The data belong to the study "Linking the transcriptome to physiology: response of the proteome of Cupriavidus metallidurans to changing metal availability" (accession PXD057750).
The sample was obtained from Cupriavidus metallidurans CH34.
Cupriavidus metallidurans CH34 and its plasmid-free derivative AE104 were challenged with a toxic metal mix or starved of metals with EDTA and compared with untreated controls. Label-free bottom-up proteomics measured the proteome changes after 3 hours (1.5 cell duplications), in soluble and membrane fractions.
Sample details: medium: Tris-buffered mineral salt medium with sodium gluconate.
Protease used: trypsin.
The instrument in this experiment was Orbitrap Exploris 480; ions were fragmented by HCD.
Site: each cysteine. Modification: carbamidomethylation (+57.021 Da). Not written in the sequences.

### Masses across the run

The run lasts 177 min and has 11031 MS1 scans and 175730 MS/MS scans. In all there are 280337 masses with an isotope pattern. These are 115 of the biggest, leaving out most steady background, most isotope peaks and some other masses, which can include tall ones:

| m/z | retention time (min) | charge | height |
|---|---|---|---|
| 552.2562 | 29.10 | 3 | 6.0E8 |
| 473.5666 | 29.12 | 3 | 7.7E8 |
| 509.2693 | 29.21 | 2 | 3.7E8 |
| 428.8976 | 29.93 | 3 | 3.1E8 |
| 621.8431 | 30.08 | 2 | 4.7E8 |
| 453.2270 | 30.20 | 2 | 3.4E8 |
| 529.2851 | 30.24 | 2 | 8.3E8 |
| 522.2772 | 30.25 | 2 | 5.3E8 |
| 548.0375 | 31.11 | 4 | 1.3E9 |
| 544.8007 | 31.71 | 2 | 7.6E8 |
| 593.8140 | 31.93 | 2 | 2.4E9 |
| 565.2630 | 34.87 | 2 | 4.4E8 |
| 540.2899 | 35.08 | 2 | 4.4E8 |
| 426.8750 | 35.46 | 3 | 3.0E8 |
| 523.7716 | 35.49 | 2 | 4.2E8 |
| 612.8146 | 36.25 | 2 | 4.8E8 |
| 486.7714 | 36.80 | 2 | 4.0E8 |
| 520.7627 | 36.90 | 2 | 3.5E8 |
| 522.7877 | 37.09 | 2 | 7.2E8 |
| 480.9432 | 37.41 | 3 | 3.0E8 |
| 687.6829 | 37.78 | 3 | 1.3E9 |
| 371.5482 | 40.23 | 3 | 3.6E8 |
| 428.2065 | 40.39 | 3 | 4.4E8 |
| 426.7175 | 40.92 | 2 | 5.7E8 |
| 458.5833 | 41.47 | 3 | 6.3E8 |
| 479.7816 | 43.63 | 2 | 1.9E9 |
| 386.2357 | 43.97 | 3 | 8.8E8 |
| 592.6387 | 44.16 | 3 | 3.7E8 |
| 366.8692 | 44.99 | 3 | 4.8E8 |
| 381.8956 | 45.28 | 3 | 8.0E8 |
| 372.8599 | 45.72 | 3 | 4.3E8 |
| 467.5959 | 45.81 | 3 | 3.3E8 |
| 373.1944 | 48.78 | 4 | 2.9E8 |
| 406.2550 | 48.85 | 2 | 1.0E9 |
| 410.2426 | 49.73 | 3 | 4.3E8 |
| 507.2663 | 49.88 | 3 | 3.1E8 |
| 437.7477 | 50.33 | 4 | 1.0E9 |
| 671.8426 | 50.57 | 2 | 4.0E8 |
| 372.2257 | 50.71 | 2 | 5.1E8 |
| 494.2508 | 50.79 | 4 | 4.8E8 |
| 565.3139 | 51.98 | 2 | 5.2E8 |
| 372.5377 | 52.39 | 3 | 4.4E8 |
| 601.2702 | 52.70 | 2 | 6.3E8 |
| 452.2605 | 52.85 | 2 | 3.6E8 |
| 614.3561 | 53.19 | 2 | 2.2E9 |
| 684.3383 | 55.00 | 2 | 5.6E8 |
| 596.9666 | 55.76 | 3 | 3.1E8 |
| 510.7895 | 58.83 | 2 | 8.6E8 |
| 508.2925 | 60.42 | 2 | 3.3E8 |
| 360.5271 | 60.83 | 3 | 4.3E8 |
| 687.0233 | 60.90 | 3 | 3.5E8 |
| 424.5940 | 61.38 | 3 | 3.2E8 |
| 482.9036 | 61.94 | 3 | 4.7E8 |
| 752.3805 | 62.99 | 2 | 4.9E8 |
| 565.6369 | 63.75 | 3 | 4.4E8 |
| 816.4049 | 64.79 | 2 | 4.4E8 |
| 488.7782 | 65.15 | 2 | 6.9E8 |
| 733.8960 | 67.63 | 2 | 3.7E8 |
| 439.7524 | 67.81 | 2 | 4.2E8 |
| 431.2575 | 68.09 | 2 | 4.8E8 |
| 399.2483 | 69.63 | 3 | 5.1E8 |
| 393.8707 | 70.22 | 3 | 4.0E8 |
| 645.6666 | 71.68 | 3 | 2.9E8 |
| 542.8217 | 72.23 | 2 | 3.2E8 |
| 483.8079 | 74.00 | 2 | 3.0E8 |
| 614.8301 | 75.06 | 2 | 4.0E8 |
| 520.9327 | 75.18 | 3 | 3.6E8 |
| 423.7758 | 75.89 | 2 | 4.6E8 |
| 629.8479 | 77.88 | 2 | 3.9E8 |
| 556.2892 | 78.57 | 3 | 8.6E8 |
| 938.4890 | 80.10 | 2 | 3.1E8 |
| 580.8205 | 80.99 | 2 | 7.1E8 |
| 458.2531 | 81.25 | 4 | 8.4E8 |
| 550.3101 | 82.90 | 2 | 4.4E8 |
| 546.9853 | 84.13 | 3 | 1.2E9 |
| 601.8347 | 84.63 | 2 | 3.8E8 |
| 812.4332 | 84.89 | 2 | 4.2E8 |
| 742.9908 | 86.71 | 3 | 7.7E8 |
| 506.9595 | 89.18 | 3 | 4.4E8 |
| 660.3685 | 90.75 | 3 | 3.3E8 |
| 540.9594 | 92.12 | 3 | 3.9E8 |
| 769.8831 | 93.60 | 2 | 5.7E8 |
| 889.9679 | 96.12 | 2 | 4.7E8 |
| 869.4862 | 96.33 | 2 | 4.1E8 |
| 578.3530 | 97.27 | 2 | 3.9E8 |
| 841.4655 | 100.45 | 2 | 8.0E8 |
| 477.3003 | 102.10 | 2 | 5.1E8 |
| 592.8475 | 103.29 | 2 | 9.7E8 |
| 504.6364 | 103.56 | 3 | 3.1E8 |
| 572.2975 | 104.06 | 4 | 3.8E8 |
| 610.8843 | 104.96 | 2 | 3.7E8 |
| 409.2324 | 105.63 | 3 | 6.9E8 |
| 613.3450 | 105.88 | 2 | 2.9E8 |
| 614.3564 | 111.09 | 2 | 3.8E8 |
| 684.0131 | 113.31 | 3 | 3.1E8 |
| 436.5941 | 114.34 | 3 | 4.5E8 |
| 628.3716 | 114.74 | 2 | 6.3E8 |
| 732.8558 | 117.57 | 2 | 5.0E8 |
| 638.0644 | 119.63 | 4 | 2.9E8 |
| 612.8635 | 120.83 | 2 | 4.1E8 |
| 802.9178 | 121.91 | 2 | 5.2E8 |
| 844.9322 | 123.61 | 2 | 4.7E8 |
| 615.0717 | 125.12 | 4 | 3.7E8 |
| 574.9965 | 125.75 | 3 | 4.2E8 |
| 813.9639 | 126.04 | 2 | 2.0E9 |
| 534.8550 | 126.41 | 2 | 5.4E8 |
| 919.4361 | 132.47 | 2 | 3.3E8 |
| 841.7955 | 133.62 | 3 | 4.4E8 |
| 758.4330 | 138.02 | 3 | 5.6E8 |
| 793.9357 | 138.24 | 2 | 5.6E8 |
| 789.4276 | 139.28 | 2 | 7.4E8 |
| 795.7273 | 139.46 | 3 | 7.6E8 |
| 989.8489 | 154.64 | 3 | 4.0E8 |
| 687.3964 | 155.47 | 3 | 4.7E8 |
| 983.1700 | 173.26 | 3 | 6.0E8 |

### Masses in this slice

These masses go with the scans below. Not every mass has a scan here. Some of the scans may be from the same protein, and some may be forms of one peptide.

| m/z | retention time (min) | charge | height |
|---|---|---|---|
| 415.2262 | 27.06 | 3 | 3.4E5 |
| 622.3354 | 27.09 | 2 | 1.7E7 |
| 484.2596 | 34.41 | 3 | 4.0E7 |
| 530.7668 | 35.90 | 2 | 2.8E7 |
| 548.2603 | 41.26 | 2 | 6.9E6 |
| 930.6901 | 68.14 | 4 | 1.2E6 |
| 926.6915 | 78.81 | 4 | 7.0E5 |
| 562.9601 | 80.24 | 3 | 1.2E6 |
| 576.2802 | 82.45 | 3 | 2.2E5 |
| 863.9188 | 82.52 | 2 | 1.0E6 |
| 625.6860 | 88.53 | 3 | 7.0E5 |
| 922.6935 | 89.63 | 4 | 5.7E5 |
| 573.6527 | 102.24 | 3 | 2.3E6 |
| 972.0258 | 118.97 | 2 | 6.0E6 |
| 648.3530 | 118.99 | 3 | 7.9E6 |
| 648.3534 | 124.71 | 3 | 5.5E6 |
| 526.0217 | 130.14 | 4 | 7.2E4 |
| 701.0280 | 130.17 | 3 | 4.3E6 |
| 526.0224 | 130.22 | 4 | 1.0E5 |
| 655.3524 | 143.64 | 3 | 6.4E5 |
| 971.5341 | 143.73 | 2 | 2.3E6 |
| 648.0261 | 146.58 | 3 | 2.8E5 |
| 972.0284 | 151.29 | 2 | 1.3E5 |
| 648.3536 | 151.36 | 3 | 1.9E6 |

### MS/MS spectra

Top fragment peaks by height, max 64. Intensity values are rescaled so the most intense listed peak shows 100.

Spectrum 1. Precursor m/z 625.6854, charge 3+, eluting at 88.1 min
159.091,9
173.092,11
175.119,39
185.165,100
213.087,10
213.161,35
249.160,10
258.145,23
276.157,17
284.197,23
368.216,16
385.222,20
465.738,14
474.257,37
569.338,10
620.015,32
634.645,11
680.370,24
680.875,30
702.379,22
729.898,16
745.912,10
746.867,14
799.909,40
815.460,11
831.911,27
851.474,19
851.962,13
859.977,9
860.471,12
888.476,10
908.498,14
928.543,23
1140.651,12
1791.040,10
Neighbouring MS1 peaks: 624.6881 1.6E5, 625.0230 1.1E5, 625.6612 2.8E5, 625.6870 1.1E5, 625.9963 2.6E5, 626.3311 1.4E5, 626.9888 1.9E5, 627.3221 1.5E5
Possible peptides:
1) REVPPRPDLLGEVLER 99%
Source protein: Chaperone SurA (surA, Q1LRA3)
What each peak is: y1 at 175.119; y6 at 702.379; y7 at 815.460; y8 at 928.543; y13^2 at 745.912; y15^2 at 859.977; b3 at 385.222; b6^2 at 368.216; b8^2 at 474.257; b12^2 at 680.370; b13^2 at 729.898; y15-NH3^2 at 851.474; b8-NH3^2 at 465.738; precursor-NH3^3 at 620.015; int LLG at 284.197; b12^2 isotope at 680.875

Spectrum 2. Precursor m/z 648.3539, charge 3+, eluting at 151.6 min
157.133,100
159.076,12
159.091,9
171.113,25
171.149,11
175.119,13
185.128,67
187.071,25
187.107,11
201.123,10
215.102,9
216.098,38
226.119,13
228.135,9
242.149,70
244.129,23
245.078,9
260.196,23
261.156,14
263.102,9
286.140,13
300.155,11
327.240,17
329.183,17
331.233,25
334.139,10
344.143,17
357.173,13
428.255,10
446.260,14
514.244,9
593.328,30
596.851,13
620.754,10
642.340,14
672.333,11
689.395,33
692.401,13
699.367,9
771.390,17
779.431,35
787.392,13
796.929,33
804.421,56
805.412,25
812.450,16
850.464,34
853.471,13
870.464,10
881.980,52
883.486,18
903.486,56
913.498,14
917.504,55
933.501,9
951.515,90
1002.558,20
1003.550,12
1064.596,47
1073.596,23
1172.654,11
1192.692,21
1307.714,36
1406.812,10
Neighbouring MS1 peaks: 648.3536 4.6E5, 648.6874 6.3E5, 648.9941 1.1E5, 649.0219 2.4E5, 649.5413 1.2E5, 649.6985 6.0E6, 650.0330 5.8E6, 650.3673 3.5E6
Possible peptides:
1) SQLVDEVVAVVN[Deamidated]NSVITR 98%
Source protein: Chaperone SurA (surA, Q1LRA3)
What each peak is: y1 at 175.119; y6 at 689.395; y7 at 804.421; y8 at 903.486; y9 at 1002.558; y10 at 1073.596; y11 at 1172.654; b2 at 216.098; b3 at 329.183; b4 at 428.255; b7 at 771.390; b8 at 870.464; y7-NH3 at 787.392; int VDE at 344.143

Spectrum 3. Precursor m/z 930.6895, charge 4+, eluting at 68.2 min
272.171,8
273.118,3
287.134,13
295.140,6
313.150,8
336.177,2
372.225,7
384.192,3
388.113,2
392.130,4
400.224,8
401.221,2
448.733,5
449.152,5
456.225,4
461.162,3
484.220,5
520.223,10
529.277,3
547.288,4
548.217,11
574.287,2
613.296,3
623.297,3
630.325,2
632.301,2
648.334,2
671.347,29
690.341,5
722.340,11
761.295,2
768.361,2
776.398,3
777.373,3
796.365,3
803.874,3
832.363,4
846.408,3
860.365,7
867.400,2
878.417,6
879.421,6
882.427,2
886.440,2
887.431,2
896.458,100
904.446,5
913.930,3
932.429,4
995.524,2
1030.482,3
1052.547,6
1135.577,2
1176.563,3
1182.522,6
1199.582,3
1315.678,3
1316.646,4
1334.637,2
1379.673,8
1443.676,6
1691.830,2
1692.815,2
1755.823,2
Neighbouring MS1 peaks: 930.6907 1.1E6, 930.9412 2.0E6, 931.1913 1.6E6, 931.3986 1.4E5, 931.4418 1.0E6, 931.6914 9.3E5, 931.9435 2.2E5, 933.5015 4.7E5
Possible peptides:
1) TQGIFTQQGSQSASQGSTVAPSQPM[Oxidation]M[Oxidation]GVPQPSSQPR 99%
Source protein: Chaperone SurA (surA, Q1LRA3)
What each peak is: y2 at 272.171; y6 at 671.347; y6^2 at 336.177; y8 at 896.458; y8^2 at 448.733; y9 at 995.524; y10 at 1052.547; y11 at 1199.582; y13 at 1443.676; y13^2 at 722.340; y16 at 1755.823; y16^2 at 878.417; y17^2 at 913.930; b3 at 287.134; b4 at 400.224; b5 at 547.288; b6 at 648.334; b7 at 776.398; b8 at 904.446; b11 at 1176.563; b13 at 1334.637; y13-CH4SO at 1379.673; y13-CH4SO^2 at 690.341; y16-CH4SO^2 at 846.408; b5-H2O at 529.277; b6-H2O at 630.325; b8-H2O at 886.440; b8-NH3 at 887.431; a4 at 372.225; int QGS at 273.118; int PSQ-H2O at 295.140; int PSQ at 313.150; int PM[Oxidation]M[Oxidation] at 392.130; int PM[Oxidation]M[Oxidation]G at 449.152; int PM[Oxidation]M[Oxidation]GV at 548.217

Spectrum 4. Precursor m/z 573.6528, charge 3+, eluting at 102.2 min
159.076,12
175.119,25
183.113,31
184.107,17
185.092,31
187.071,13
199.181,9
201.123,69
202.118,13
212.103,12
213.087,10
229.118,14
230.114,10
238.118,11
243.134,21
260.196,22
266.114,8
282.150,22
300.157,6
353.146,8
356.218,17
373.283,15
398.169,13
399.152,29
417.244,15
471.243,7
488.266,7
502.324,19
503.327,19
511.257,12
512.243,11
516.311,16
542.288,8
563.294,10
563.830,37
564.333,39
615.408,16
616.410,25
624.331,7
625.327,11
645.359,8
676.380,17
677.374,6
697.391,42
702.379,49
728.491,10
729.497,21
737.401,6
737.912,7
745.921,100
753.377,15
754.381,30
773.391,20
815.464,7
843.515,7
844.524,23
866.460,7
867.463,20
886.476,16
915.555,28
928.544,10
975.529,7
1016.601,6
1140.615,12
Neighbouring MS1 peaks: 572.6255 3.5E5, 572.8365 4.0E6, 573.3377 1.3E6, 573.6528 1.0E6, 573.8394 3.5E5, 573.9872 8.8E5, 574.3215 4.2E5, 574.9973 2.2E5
Compared with scan 1, the neutral mass is about 156.10 Da lighter. Shared peaks include scan 1's y1, y6, y7, y8 and y13^2. Shifted by that mass: scan 1's b3 to 229.118 (b2 here).
Possible peptides:
1) EVPPRPDLLGEVLER 99%
Source protein: Chaperone SurA (surA, Q1LRA3)
What each peak is: y1 at 175.119; y3 at 417.244; y4 at 516.311; y5 at 645.359; y6 at 702.379; y7 at 815.464; y8 at 928.544; y10 at 1140.615; y12^2 at 697.391; y13^2 at 745.921; b2 at 229.118; b6 at 676.380; y13-NH3^2 at 737.401; b7-H2O at 773.391; b8-H2O at 886.476; a2 at 201.123; int LGE at 300.157; int EVLE at 471.243; int PPRPD at 563.294
Probable co-eluting peptide: QTADLIELIK (2+), giving b2 at 230.114; y2 at 260.196; y3 at 373.283; y4 at 502.324; y5 at 615.408; y6 at 728.491; y7 at 843.515

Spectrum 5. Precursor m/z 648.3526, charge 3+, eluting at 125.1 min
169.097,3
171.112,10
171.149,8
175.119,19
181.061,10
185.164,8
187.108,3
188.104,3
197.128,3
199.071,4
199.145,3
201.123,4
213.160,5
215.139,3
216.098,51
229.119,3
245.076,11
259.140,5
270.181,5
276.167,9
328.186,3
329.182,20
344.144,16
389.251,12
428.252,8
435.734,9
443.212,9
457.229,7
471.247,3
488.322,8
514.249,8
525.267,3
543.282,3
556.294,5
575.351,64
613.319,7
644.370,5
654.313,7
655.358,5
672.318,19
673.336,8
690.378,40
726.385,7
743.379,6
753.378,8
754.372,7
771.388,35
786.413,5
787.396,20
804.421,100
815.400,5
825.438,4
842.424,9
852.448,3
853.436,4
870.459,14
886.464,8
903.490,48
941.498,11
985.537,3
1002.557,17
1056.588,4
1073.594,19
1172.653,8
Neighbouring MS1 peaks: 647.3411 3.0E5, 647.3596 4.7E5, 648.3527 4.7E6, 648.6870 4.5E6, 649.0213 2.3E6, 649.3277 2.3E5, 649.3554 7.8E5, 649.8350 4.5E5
Same precursor as scan 2, but 26 min earlier. A modification may sit on another residue here, which would move the fragments between the two sites. The peaks in common include scan 2's b7, b8, y1, y7, y8, y9, y10 and y11.
Possible peptides:
1) SQLVDEVVAVVNN[Deamidated]SVITR 99%
Source protein: Chaperone SurA (surA, Q1LRA3)
What each peak is: y1 at 175.119; y2 at 276.167; y3 at 389.251; y4 at 488.322; y5 at 575.351; y6 at 690.378; y7 at 804.421; y8 at 903.490; y9 at 1002.557; y10 at 1073.594; y11 at 1172.653; b2 at 216.098; b3 at 329.182; b4 at 428.252; b5 at 543.282; b6 at 672.318; b7 at 771.388; b8 at 870.459; b9 at 941.498; y2-NH3 at 259.140; y7-H2O at 786.413; y7-NH3 at 787.396; y8-NH3 at 886.464; y9-NH3 at 985.537; b2-NH3 at 199.071; b5-H2O at 525.267; b6-H2O at 654.313; b7-H2O at 753.378; b8-H2O at 852.448; b8-NH3 at 853.436; a2 at 188.104; int SV-H2O at 169.097; int VA at 171.112; int VV-CO at 171.149; int LV-CO at 185.164; int SV at 187.108; int IT-H2O at 197.128; int VV at 199.145; int EV-CO at 201.123; int LV at 213.160; int IT at 215.139; int EV at 229.119; int DE at 245.076; int VVA at 270.181; int LVD at 328.186; int VDE at 344.144; int VDEV at 443.212; int LVDE at 457.229

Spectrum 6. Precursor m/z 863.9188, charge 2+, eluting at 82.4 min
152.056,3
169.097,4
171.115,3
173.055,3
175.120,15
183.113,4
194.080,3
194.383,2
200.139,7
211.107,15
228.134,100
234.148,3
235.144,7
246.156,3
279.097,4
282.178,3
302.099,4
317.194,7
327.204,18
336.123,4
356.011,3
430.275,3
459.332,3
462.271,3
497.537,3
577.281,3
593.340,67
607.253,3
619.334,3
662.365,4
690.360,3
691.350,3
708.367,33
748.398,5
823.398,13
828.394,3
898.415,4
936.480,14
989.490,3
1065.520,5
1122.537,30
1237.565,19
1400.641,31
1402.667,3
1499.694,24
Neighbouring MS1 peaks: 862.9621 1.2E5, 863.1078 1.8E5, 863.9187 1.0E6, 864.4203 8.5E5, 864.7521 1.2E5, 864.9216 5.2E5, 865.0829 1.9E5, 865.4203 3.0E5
Possible peptides:
1) VQVYDGEIDN[Deamidated]YLAAR 99%
Source protein: Chaperone SurA (surA, Q1LRA3)
What each peak is: y1 at 175.120; y2 at 246.156; y3 at 317.194; y4 at 430.275; y5 at 593.340; y6 at 708.367; y7 at 823.398; y8 at 936.480; y9 at 1065.520; y10 at 1122.537; y11 at 1237.565; y12 at 1400.641; y13 at 1499.694; b2 at 228.134; b3 at 327.204; y6-NH3 at 691.350; b2-NH3 at 211.107; a2 at 200.139; int DG at 173.055; int YD at 279.097; int DGE at 302.099

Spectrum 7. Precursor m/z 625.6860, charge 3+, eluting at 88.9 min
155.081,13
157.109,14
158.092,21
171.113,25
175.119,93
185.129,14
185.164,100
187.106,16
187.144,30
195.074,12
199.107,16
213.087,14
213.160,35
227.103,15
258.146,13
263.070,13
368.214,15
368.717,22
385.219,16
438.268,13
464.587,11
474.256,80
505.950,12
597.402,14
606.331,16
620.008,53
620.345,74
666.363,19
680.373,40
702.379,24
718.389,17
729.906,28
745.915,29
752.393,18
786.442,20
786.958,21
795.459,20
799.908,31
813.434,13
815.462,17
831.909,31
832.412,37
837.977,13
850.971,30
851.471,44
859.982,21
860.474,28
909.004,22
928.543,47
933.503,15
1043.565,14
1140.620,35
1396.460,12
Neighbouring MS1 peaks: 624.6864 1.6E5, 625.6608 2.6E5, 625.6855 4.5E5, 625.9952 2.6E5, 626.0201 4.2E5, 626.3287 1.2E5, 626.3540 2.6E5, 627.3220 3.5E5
Same precursor as scan 1. Recurring here: that scan's b12^2, b13^2, y1, y6, y7, y8, y13^2 and y15^2.
Possible peptides:
1) REVPPRPDLLGEVLER 99%
Source protein: Chaperone SurA (surA, Q1LRA3)
What each peak is: y1 at 175.119; y6 at 702.379; y7 at 815.462; y8 at 928.543; y9 at 1043.565; y10 at 1140.620; y13^2 at 745.915; y14^2 at 795.459; y15^2 at 859.982; b3 at 385.219; b6^2 at 368.214; b8^2 at 474.256; b12^2 at 680.373; b13^2 at 729.906; b14^2 at 786.442; b15^2 at 850.971; y1-H2O at 157.109; y1-NH3 at 158.092; y15-NH3^2 at 851.471; b6-NH3 at 718.389; precursor-NH3^3 at 620.008; int LG at 171.113; int VL-CO at 185.164; int PD at 213.087; int VL at 213.160; precursor-NH3^3 isotope at 620.345

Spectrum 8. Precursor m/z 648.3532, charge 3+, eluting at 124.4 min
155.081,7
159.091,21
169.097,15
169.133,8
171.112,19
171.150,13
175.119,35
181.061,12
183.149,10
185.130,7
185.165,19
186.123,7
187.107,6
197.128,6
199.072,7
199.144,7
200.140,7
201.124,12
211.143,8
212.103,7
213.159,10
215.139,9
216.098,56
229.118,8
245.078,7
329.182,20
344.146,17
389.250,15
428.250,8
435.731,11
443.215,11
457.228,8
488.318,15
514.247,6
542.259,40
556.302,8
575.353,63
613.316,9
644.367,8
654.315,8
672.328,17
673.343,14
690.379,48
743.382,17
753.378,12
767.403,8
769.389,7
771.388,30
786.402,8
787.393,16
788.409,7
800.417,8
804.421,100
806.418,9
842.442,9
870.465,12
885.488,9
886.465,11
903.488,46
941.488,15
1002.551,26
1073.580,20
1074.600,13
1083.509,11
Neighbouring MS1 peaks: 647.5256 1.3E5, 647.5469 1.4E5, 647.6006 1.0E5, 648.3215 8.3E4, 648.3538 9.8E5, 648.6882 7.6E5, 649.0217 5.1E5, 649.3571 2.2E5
The same precursor as scan 5. The peaks in common include that scan's y1, y3, y4, y5, y6, y7, y8 and y9.
Possible peptides:
1) SQLVDEVVAVVNN[Deamidated]SVITR 99%
Source protein: Chaperone SurA (surA, Q1LRA3)
What each peak is: y1 at 175.119; y3 at 389.250; y4 at 488.318; y5 at 575.353; y6 at 690.379; y7 at 804.421; y8 at 903.488; y9 at 1002.551; b2 at 216.098; b3 at 329.182; b4 at 428.250; b7 at 771.388; b9 at 941.488; y3-H2O^2 at 186.123; y7-NH3 at 787.393; y8-NH3 at 886.465; b2-NH3 at 199.072; b6-H2O at 654.315; b7-H2O at 753.378; int SV-H2O at 169.097; int VA at 171.112; int VV-CO at 171.150; int LV-CO at 185.165; int SV at 187.107; int IT-H2O at 197.128; int VV at 199.144; int EV-CO at 201.124; int LV at 213.159; int IT at 215.139; int EV at 229.118; int DE at 245.078; int VDE at 344.146; int VDEV at 443.215; int LVDE at 457.228

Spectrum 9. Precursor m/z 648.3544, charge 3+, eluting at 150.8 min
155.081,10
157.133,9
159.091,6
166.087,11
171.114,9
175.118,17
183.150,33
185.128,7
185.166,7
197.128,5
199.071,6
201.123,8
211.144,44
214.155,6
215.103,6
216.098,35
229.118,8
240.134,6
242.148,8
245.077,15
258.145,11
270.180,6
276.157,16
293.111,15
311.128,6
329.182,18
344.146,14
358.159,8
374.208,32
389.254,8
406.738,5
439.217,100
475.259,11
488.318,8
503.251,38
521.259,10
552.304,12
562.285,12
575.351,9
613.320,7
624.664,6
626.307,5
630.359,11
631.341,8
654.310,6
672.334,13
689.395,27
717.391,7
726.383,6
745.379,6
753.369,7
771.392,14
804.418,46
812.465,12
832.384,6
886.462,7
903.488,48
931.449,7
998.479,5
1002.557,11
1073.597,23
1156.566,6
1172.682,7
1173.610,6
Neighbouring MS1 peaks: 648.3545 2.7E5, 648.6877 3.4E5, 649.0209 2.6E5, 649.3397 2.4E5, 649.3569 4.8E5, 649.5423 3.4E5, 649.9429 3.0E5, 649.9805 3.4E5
The same precursor as scan 2. Recurring here: scan 2's b3, b7, y1, y6, y7, y8, y9 and y10.
Possible peptides:
1) SQLVDEVVAVVN[Deamidated]NSVITR 98%
Source protein: Chaperone SurA (surA, Q1LRA3)
What each peak is: y1 at 175.118; y3 at 389.254; y4 at 488.318; y5 at 575.351; y6 at 689.395; y7 at 804.418; y8 at 903.488; y9 at 1002.557; y10 at 1073.597; b2 at 216.098; b3 at 329.182; b7 at 771.392; y8-NH3 at 886.462; b2-NH3 at 199.071; b6-H2O at 654.310; b7-H2O at 753.369; int VVA at 270.180; int VDE at 344.146

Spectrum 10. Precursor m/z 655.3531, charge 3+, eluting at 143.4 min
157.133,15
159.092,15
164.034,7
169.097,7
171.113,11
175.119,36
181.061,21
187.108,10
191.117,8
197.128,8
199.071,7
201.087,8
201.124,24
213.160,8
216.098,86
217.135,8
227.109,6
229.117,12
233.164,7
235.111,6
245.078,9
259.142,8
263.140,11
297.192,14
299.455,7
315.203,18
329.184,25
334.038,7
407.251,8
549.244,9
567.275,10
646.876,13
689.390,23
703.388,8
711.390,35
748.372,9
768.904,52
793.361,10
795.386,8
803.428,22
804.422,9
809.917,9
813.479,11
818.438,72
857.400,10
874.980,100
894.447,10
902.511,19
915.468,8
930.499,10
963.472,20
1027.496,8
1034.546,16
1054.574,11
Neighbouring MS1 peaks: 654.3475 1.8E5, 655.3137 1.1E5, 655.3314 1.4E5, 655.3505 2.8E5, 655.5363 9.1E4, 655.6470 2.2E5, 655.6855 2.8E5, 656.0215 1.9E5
Compared with scan 9, this peptide measures about 21.00 Da heavier. Recurring here: scan 9's b2, b3, y1 and y6.
Possible peptides:
1) SQLVDEVVAVVNNSVITR and a sodium ion in place of a proton (+21.982 Da), position not fixed by the fragments 90%
Source protein: Chaperone SurA (surA, Q1LRA3)
What each peak is: y1 at 175.119; y6 at 689.390; y7 at 803.428; y8 at 902.511; y13^2 at 711.390; y14^2 at 768.904; y15^2 at 818.438; y16^2 at 874.980; b2 at 216.098; b3 at 329.184; b7 at 793.361; b9 at 963.472; y2-NH3 at 259.142; y15-NH3^2 at 809.917; y17-NH3^2 at 930.499; b2-NH3 at 199.071; int SV-H2O at 169.097; int VA at 171.113; int SV at 187.108; int LV at 213.160

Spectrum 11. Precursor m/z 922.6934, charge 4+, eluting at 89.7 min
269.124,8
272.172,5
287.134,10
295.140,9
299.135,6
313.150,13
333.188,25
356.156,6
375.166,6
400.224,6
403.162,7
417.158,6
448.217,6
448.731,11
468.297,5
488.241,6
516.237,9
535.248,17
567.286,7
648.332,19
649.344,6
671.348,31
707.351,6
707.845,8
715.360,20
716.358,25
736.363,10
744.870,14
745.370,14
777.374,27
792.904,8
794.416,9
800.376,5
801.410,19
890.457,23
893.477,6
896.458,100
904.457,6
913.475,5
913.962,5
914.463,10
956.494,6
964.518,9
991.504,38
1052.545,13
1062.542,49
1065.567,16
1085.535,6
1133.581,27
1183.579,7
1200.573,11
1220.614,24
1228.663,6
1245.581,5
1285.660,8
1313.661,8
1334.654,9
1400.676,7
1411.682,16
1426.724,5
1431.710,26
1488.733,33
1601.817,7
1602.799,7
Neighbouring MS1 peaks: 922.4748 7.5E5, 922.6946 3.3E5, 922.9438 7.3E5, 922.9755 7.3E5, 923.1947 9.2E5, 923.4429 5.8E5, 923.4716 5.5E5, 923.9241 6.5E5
Relative to scan 3, this peptide measures about 31.98 Da lighter. The peaks in common include that scan's b6, b8, b13, y2, y6, y8, y8^2 and y10. Shifted by that mass: scan 3's y13 to 1411.682.
Possible peptides:
1) TQGIFTQQGSQSASQGSTVAPSQPMMGVPQPSSQPR 90%
Source protein: Chaperone SurA (surA, Q1LRA3)
What each peak is: y2 at 272.172; y6 at 671.348; y8 at 896.458; y8^2 at 448.731; y10 at 1052.545; y11 at 1183.579; y13 at 1411.682; b3 at 287.134; b4 at 400.224; b6 at 648.332; b8 at 904.457; b13 at 1334.654; b3-H2O at 269.124; b12-H2O at 1245.581; int PSQ-H2O at 295.140; int PSQ at 313.150
Probable co-eluting peptide: IEIGPNSAATLELSDGTR (2+), giving y3 at 333.188; y4 at 448.217; y5 at 535.248; y7 at 777.374; y8 at 890.457; y9 at 991.504; y10 at 1062.542; y11 at 1133.581; y12 at 1220.614; y14 at 1431.710; y15 at 1488.733; y16 at 1601.817

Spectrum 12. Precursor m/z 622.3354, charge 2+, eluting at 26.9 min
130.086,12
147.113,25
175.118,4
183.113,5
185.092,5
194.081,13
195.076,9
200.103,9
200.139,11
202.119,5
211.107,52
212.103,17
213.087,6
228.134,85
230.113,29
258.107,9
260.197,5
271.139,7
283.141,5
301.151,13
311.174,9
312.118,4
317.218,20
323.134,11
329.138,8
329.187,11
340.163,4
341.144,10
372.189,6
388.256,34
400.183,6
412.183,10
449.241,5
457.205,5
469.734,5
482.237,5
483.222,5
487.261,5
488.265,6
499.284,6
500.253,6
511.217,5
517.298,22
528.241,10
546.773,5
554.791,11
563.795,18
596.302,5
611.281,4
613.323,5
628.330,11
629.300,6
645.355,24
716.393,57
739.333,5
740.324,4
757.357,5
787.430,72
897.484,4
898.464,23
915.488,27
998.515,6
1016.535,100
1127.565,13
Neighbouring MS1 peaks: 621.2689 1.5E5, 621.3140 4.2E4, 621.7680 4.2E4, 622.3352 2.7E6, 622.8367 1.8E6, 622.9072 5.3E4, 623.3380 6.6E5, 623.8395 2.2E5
Possible peptides:
1) VQTQAAQEAGIK 99%
Source protein: Chaperone SurA (surA, Q1LRA3)
What each peak is: y1 at 147.113; y2 at 260.197; y3 at 317.218; y4 at 388.256; y5 at 517.298; y6 at 645.355; y7 at 716.393; y8 at 787.430; y9 at 915.488; y10 at 1016.535; b2 at 228.134; y1-NH3 at 130.086; y5-H2O at 499.284; y6-NH3 at 628.330; y9-H2O at 897.484; y9-NH3 at 898.464; y9-H2O^2 at 449.241; y10-NH3^2 at 500.253; y11-NH3 at 1127.565; y11-H2O^2 at 563.795; b2-NH3 at 211.107; b3-H2O at 311.174; a2 at 200.139; int QA at 200.103; int QT-CO at 202.119; int QT-H2O at 212.103; int QT at 230.113; int QE at 258.107; int QAA at 271.139; int TQA-H2O at 283.141; int TQA at 301.151; int TQAA at 372.189; int AAQE at 400.183

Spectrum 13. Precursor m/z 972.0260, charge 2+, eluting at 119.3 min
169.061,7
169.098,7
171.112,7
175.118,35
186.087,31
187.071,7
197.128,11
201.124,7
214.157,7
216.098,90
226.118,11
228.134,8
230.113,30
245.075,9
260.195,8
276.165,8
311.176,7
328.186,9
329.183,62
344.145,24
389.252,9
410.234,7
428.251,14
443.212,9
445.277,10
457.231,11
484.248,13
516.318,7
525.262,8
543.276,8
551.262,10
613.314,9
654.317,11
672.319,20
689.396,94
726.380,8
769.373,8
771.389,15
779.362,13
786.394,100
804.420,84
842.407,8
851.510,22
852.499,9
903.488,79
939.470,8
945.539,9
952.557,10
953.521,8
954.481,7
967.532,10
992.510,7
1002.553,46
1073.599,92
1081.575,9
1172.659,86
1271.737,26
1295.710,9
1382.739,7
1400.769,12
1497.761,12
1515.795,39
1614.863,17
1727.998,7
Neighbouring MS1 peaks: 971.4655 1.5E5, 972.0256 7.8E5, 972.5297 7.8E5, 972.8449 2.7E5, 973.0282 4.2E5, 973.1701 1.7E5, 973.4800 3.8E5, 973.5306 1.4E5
The same neutral mass as scan 8, at another charge, but 5 min earlier. A modification may sit on another residue here, which would move the fragments between the two sites. The peaks in common include that scan's b3, b4, b7, y1, y3, y7, y8 and y9.
Possible peptides:
1) SQLVDEVVAVVN[Deamidated]NSVITR 98%
Source protein: Chaperone SurA (surA, Q1LRA3)
What each peak is: y1 at 175.118; y2 at 276.165; y3 at 389.252; y6 at 689.396; y7 at 804.420; y8 at 903.488; y9 at 1002.553; y10 at 1073.599; y11 at 1172.659; y12 at 1271.737; y13 at 1400.769; y14 at 1515.795; y15 at 1614.863; b2 at 216.098; b3 at 329.183; b4 at 428.251; b5 at 543.276; b6 at 672.319; b7 at 771.389; y13-H2O at 1382.739; b3-H2O at 311.176; b4-H2O at 410.234; b5-H2O at 525.262; b6-H2O at 654.317; int VA at 171.112; int DE at 245.075; int LVD at 328.186; int VDE at 344.145; int VDEV at 443.212; int LVDE at 457.231

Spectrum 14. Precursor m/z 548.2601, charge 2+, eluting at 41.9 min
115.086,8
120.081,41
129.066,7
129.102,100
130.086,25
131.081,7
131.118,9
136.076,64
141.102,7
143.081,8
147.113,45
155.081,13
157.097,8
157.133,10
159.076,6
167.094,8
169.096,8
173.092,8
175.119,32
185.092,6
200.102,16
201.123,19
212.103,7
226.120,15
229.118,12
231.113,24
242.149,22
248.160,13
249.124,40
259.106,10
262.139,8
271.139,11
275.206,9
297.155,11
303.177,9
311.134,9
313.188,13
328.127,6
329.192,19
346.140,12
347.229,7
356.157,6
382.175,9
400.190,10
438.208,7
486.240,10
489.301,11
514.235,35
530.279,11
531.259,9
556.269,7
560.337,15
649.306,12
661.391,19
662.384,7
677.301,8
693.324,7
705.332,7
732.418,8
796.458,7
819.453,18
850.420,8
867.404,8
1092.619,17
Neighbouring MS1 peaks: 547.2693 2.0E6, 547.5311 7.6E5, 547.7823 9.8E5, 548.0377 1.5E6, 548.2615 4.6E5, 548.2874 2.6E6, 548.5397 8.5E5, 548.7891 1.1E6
Possible peptides:
1) VEASGMSWTK 90%
Source protein: Chaperone SurA (surA, Q1LRA3)
What each peak is: y1 at 147.113; y2 at 248.160; y8 at 867.404; b2 at 229.118; y1-H2O at 129.102; y1-NH3 at 130.086; a2 at 201.123
Probable co-eluting peptide: EFSATAAATVK (2+), giving y3 at 347.229; y5 at 489.301; y6 at 560.337; y7 at 661.391; y9 at 819.453

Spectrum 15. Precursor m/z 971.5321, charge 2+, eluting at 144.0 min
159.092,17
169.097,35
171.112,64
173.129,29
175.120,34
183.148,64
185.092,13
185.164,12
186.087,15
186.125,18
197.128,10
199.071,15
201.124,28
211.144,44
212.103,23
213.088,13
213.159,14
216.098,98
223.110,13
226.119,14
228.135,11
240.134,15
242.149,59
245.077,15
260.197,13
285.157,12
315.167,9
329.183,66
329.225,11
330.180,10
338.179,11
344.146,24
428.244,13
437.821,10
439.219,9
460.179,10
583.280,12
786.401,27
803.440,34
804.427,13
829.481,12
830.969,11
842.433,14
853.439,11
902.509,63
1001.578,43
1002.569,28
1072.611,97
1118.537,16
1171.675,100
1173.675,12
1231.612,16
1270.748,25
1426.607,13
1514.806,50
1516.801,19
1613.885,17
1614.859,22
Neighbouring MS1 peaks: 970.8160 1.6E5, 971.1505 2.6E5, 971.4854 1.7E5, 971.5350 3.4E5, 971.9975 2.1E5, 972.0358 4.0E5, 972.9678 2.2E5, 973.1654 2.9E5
Compared with scan 5, the neutral mass is about 0.99 Da lighter. Recurring here: that scan's b2, b3, b4 and y1. Moved by the same mass: that scan's y7 to 803.440, y8 to 902.509, y9 to 1001.578, y10 to 1072.611, y11 to 1171.675.
Possible peptides:
1) SQLVDEVVAVVNNSVITR 99%
Source protein: Chaperone SurA (surA, Q1LRA3)
What each peak is: y1 at 175.120; y7 at 803.440; y8 at 902.509; y9 at 1001.578; y10 at 1072.611; y11 at 1171.675; y12 at 1270.748; y14 at 1514.806; y15 at 1613.885; b2 at 216.098; b3 at 329.183; b4 at 428.244; y7-NH3 at 786.401; b2-NH3 at 199.071; b8-NH3 at 853.439; int VA at 171.112; int LV-CO at 185.164; int LV at 213.159; int QL at 242.149; int DE at 245.077; int VDE at 344.146

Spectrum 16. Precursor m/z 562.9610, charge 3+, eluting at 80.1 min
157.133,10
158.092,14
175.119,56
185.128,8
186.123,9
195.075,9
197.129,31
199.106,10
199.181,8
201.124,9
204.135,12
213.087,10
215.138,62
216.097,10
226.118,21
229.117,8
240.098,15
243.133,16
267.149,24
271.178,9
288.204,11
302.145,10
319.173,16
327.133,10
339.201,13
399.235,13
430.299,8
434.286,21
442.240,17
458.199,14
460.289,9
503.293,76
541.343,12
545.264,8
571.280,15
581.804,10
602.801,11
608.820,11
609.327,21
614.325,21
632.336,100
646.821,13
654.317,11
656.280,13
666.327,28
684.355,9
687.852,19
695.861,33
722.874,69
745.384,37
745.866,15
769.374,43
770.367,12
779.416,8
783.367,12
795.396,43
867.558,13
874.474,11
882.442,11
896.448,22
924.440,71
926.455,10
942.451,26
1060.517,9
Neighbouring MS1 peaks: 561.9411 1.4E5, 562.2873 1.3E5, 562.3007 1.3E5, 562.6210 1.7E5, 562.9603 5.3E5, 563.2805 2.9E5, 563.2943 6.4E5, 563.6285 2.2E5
Possible peptides:
1) ELLDRADEIESQLR 99%
Source protein: Chaperone SurA (surA, Q1LRA3)
What each peak is: y1 at 175.119; y2 at 288.204; y4 at 503.293; y5 at 632.336; y7 at 874.474; y9 at 1060.517; y10^2 at 608.820; y11^2 at 666.327; y12^2 at 722.874; y13^2 at 779.416; b2 at 243.133; b8 at 942.451; y1-NH3 at 158.092; y2-NH3 at 271.178; y3-NH3 at 399.235; y5-H2O at 614.325; b5-H2O at 609.327; b7-H2O at 795.396; b8-H2O at 924.440; a2 at 215.138; int LD-CO at 201.124; int SQ at 216.097; int LD at 229.117; int DRAD at 458.199

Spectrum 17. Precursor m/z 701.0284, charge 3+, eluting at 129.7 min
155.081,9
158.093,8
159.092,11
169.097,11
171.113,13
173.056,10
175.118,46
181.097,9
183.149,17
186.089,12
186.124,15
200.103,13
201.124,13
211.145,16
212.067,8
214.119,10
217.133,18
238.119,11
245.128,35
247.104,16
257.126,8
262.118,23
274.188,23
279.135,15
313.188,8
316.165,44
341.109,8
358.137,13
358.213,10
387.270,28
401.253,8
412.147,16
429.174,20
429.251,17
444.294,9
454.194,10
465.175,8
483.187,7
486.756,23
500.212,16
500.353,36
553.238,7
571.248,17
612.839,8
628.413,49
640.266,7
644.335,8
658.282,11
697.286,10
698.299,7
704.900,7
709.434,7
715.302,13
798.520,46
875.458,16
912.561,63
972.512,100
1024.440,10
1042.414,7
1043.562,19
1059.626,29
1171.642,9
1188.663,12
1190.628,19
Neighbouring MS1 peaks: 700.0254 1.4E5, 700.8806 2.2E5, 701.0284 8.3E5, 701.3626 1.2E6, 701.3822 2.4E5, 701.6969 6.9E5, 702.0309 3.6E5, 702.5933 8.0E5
Possible peptides:
1) N[Deamidated]GGQAAASGPTEFNVAQILVR 90%
Source protein: Chaperone SurA (surA, Q1LRA3)
What each peak is: y1 at 175.118; y2 at 274.188; y3 at 387.270; y4 at 500.353; y5 at 628.413; y7 at 798.520; y8 at 912.561; y9 at 1059.626; y10 at 1188.663; b2 at 173.056; b4 at 358.137; b5 at 429.174; b6 at 500.212; b7 at 571.248; b8 at 658.282; b9 at 715.302; y1-NH3 at 158.093; y10-NH3 at 1171.642; b3-H2O at 212.067; b4-NH3 at 341.109; b5-NH3 at 412.147; b6-NH3 at 483.187; b7-H2O at 553.238; b8-H2O at 640.266; b9-H2O at 697.286; b12-H2O at 1024.440; int GP at 155.081; int VA at 171.113; int GQ at 186.089; int NV-CO at 186.124; int QA at 200.103; int NV at 214.119; int GQA at 257.126; int FN at 262.118; int AQI at 313.188

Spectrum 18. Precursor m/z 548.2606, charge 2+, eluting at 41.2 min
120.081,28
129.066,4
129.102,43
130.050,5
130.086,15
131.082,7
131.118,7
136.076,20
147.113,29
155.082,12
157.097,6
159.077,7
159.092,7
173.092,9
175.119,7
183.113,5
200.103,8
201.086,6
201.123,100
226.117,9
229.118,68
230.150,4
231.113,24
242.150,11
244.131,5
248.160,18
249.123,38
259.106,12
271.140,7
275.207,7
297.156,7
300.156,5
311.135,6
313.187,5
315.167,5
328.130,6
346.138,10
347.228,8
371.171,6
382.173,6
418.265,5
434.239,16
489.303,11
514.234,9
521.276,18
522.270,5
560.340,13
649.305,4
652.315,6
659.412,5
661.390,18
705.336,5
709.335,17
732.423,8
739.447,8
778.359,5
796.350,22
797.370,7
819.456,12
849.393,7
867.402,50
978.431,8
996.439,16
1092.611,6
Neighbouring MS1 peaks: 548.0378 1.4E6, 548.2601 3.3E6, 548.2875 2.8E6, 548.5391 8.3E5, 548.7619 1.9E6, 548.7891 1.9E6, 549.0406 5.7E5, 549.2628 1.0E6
Same precursor as scan 14. Recurring here: that scan's b2, y1, y2 and y8.
Possible peptides:
1) VEASGMSWTK 99%
Source protein: Chaperone SurA (surA, Q1LRA3)
What each peak is: y1 at 147.113; y2 at 248.160; y3 at 434.239; y4 at 521.276; y5 at 652.315; y6 at 709.335; y8 at 867.402; y9 at 996.439; b2 at 229.118; b3 at 300.156; y1-H2O at 129.102; y1-NH3 at 130.086; y2-H2O at 230.150; y7-H2O at 778.359; y8-H2O at 849.393; y9-H2O at 978.431; a2 at 201.123; int AS-CO at 131.082; int AS at 159.077; int EA-CO at 173.092; int EA at 201.086; W immonium at 159.092
Probable co-eluting peptide: EFSATAAATVK (2+), giving y3 at 347.228; y4 at 418.265; y5 at 489.303; y6 at 560.340; y7 at 661.390; y8 at 732.423; y9 at 819.456

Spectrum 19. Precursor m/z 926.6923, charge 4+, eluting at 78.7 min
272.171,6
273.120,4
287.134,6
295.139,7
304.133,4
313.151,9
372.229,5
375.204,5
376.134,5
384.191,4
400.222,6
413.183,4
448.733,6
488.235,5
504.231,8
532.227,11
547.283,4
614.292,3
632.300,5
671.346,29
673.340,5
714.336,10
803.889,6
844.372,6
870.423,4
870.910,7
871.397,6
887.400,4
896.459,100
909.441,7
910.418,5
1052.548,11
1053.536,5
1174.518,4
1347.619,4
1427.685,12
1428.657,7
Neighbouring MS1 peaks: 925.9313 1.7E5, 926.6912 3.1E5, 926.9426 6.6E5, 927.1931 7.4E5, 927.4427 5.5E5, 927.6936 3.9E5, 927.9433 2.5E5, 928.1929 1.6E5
Relative to scan 3, this peptide measures about 15.99 Da lighter. The peaks in common include scan 3's b3, b4, b5, y2, y6, y8, y8^2 and y10. Moved by the same mass, divided by the ion's charge: scan 3's y13 to 1427.685, y13^2 to 714.336, y16^2 to 870.423.
Possible peptides:
1) TQGIFTQQGSQSASQGSTVAPSQPMM[Oxidation]GVPQPSSQPR 55%
2) TQGIFTQQGSQSASQGSTVAPSQPM[Oxidation]MGVPQPSSQPR 35%
Source protein: Chaperone SurA (surA, Q1LRA3)
What each peak is, assuming the first: y2 at 272.171; y6 at 671.346; y8 at 896.459; y8^2 at 448.733; y10 at 1052.548; y13 at 1427.685; y13^2 at 714.336; y16^2 at 870.423; b3 at 287.134; b4 at 400.222; b5 at 547.283; int QGS at 273.120; int PSQ-H2O at 295.139; int M[Oxidation]GV at 304.133; int PSQ at 313.151; int PMM[Oxidation] at 376.134; int APSQ at 384.191; int PMM[Oxidation]GV at 532.227

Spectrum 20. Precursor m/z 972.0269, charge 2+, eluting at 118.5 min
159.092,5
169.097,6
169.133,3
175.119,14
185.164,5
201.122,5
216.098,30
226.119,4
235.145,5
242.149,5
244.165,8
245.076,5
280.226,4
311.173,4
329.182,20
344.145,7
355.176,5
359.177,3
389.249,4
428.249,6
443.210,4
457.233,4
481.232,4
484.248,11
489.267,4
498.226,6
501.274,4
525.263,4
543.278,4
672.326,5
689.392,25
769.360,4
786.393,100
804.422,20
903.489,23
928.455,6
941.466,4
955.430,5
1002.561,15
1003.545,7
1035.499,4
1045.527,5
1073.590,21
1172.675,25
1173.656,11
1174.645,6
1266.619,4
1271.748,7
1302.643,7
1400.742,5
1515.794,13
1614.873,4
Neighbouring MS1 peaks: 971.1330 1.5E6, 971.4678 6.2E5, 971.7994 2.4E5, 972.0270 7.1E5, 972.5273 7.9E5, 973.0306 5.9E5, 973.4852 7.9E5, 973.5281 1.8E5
Same neutral mass as scan 2, in a different charge state, but 33 min earlier. Shared peaks include that scan's b4, y1, y6, y7, y8, y9, y10 and y11.
Possible peptides:
1) SQLVDEVVAVVN[Deamidated]NSVITR 98%
Source protein: Chaperone SurA (surA, Q1LRA3)
What each peak is: y1 at 175.119; y3 at 389.249; y6 at 689.392; y7 at 804.422; y8 at 903.489; y9 at 1002.561; y10 at 1073.590; y11 at 1172.675; y12 at 1271.748; y14 at 1515.794; y15 at 1614.873; b2 at 216.098; b3 at 329.182; b4 at 428.249; b5 at 543.278; b6 at 672.326; b3-H2O at 311.173; b5-H2O at 525.263; int QL at 242.149; int DE at 245.076; int VDE at 344.145; int LVDE at 457.233

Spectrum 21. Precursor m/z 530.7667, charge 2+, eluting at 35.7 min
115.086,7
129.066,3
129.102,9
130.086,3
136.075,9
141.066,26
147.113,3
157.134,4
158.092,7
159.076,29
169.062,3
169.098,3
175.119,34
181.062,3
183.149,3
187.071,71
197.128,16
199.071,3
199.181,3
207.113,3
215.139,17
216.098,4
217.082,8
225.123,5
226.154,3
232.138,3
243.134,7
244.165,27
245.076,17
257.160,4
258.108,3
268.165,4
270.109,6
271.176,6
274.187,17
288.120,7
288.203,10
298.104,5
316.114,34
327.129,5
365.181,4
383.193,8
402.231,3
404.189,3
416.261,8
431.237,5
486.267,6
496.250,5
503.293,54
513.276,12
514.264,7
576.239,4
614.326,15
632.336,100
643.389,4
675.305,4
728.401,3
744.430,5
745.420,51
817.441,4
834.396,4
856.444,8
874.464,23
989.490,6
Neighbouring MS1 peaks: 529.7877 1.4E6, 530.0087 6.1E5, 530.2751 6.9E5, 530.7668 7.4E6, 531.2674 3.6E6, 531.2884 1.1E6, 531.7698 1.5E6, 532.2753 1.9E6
Compared with scan 16, this peptide measures about 626.34 Da lighter. The peaks in common include scan 16's y1, y2, y4, y5 and y7. Moved by the same mass: that scan's b8 to 316.114 (b3 here).
Possible peptides:
1) ADEIESQLR 99%
Source protein: Chaperone SurA (surA, Q1LRA3)
What each peak is: y1 at 175.119; y2 at 288.203; y3 at 416.261; y4 at 503.293; y5 at 632.336; y6 at 745.420; y7 at 874.464; y8 at 989.490; b2 at 187.071; b3 at 316.114; y1-NH3 at 158.092; y2-NH3 at 271.176; y4-NH3 at 486.267; y5-H2O at 614.326; y7-H2O at 856.444; b2-H2O at 169.062; b3-H2O at 298.104; a2 at 159.076; a3 at 288.120; int ES-H2O at 199.071; int EI-CO at 215.139; int SQ at 216.098; int ES at 217.082; int EI-H2O at 225.123; int EI at 243.134; int DE at 245.076

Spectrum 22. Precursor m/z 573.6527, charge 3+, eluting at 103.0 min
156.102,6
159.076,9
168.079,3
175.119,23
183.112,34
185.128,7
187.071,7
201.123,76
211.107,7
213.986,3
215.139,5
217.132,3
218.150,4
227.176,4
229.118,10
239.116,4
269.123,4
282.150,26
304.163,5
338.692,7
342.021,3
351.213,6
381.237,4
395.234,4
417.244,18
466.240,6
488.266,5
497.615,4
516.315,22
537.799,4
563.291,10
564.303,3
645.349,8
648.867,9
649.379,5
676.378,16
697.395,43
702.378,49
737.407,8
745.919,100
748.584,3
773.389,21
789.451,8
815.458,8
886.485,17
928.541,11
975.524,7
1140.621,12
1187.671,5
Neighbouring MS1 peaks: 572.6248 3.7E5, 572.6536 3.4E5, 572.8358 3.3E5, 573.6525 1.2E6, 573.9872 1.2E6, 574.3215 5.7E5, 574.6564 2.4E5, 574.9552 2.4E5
The same precursor as scan 4. Shared peaks include scan 4's y4, y5, y6, y7, y8, y10, y12^2 and y13^2.
Possible peptides:
1) EVPPRPDLLGEVLER 99%
Source protein: Chaperone SurA (surA, Q1LRA3)
What each peak is: y1 at 175.119; y2 at 304.163; y3 at 417.244; y4 at 516.315; y5 at 645.349; y6 at 702.378; y7 at 815.458; y8 at 928.541; y10 at 1140.621; y11^2 at 648.867; y12^2 at 697.395; y13^2 at 745.919; y13^3 at 497.615; b2 at 229.118; b6 at 676.378; b6^2 at 338.692; b10^2 at 537.799; y13-NH3^2 at 737.407; b2-H2O at 211.107; b7-H2O at 773.389; b8-H2O at 886.485; a2 at 201.123; int GE-CO at 159.076; int GE at 187.071; int LL at 227.176; int PPR at 351.213; int PRPD at 466.240; int PPRPD at 563.291

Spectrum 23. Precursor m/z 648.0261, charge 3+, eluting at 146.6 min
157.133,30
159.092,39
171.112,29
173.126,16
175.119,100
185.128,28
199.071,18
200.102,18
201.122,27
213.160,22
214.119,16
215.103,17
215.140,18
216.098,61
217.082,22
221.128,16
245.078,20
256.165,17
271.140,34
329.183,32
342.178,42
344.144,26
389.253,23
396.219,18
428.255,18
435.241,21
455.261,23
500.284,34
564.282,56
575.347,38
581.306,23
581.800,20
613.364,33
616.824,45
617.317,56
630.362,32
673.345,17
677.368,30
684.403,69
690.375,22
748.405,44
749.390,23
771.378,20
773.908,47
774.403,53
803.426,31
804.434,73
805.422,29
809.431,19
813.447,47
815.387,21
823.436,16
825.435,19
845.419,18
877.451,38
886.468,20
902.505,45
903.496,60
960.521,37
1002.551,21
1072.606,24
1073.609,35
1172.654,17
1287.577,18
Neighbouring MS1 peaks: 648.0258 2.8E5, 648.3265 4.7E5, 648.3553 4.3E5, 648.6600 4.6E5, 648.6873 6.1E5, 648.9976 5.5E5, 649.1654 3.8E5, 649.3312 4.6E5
The same neutral mass as scan 15, at another charge, but 3 min later. Shared peaks include that scan's b2, b3, b4, y1, y7, y8 and y10.
Possible peptides:
1) SQLVDEVVAVVNNSVITR 99%
Source protein: Chaperone SurA (surA, Q1LRA3)
What each peak is: y1 at 175.119; y3 at 389.253; y5 at 575.347; y7 at 803.426; y8 at 902.505; y10 at 1072.606; b2 at 216.098; b3 at 329.183; b4 at 428.255; b7 at 771.378; y14-NH3^2 at 749.390; b2-NH3 at 199.071; int VDE at 344.144

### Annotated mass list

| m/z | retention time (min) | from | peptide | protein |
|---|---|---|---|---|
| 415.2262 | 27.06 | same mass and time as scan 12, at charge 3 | VQTQAAQEAGIK | surA |
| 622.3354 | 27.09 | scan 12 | VQTQAAQEAGIK | surA |
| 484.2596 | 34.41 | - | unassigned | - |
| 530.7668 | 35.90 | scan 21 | ADEIESQLR | surA |
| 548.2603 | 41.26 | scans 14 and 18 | VEASGMSWTK | surA |
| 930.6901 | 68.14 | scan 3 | TQGIFTQQGSQSASQGSTVAPSQPM[Oxidation]M[Oxidation]GVPQPSSQPR | surA |
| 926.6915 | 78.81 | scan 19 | TQGIFTQQGSQSASQGSTVAPSQPMM[Oxidation]GVPQPSSQPR (site uncertain) | surA |
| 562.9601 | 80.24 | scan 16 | ELLDRADEIESQLR | surA |
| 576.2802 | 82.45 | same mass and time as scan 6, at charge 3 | VQVYDGEIDN[Deamidated]YLAAR | surA |
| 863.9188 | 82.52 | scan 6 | VQVYDGEIDN[Deamidated]YLAAR | surA |
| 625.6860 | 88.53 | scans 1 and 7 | REVPPRPDLLGEVLER | surA |
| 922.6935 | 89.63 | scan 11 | TQGIFTQQGSQSASQGSTVAPSQPMMGVPQPSSQPR | surA |
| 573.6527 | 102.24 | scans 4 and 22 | EVPPRPDLLGEVLER | surA |
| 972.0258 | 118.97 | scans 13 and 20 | SQLVDEVVAVVN[Deamidated]NSVITR | surA |
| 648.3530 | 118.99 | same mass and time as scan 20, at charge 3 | SQLVDEVVAVVN[Deamidated]NSVITR | surA |
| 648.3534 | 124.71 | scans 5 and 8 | SQLVDEVVAVVNN[Deamidated]SVITR | surA |
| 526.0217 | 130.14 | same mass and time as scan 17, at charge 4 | N[Deamidated]GGQAAASGPTEFNVAQILVR | surA |
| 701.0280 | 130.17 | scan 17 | N[Deamidated]GGQAAASGPTEFNVAQILVR | surA |
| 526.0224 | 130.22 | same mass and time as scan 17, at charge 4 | N[Deamidated]GGQAAASGPTEFNVAQILVR | surA |
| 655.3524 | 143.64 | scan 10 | SQLVDEVVAVVNNSVITR and a sodium ion in place of a proton (+21.982 Da), position not fixed by the fragments | surA |
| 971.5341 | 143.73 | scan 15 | SQLVDEVVAVVNNSVITR | surA |
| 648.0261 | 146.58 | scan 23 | SQLVDEVVAVVNNSVITR | surA |
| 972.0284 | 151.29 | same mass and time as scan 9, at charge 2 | SQLVDEVVAVVN[Deamidated]NSVITR | surA |
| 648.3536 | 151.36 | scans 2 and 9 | SQLVDEVVAVVN[Deamidated]NSVITR | surA |

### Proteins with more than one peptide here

- Scans 1, 2, 3, 4, 5, 6, 7, 8, 9, 10, 11, 12, 13, 14, 15, 16, 17, 18, 19, 20, 21, 22 and 23: 10 peptides of Chaperone SurA (surA, Q1LRA3). These scans cover residues 42-95, 97-110, 114-129, 135-146, 174-183 and 206-241 of its 493 residues.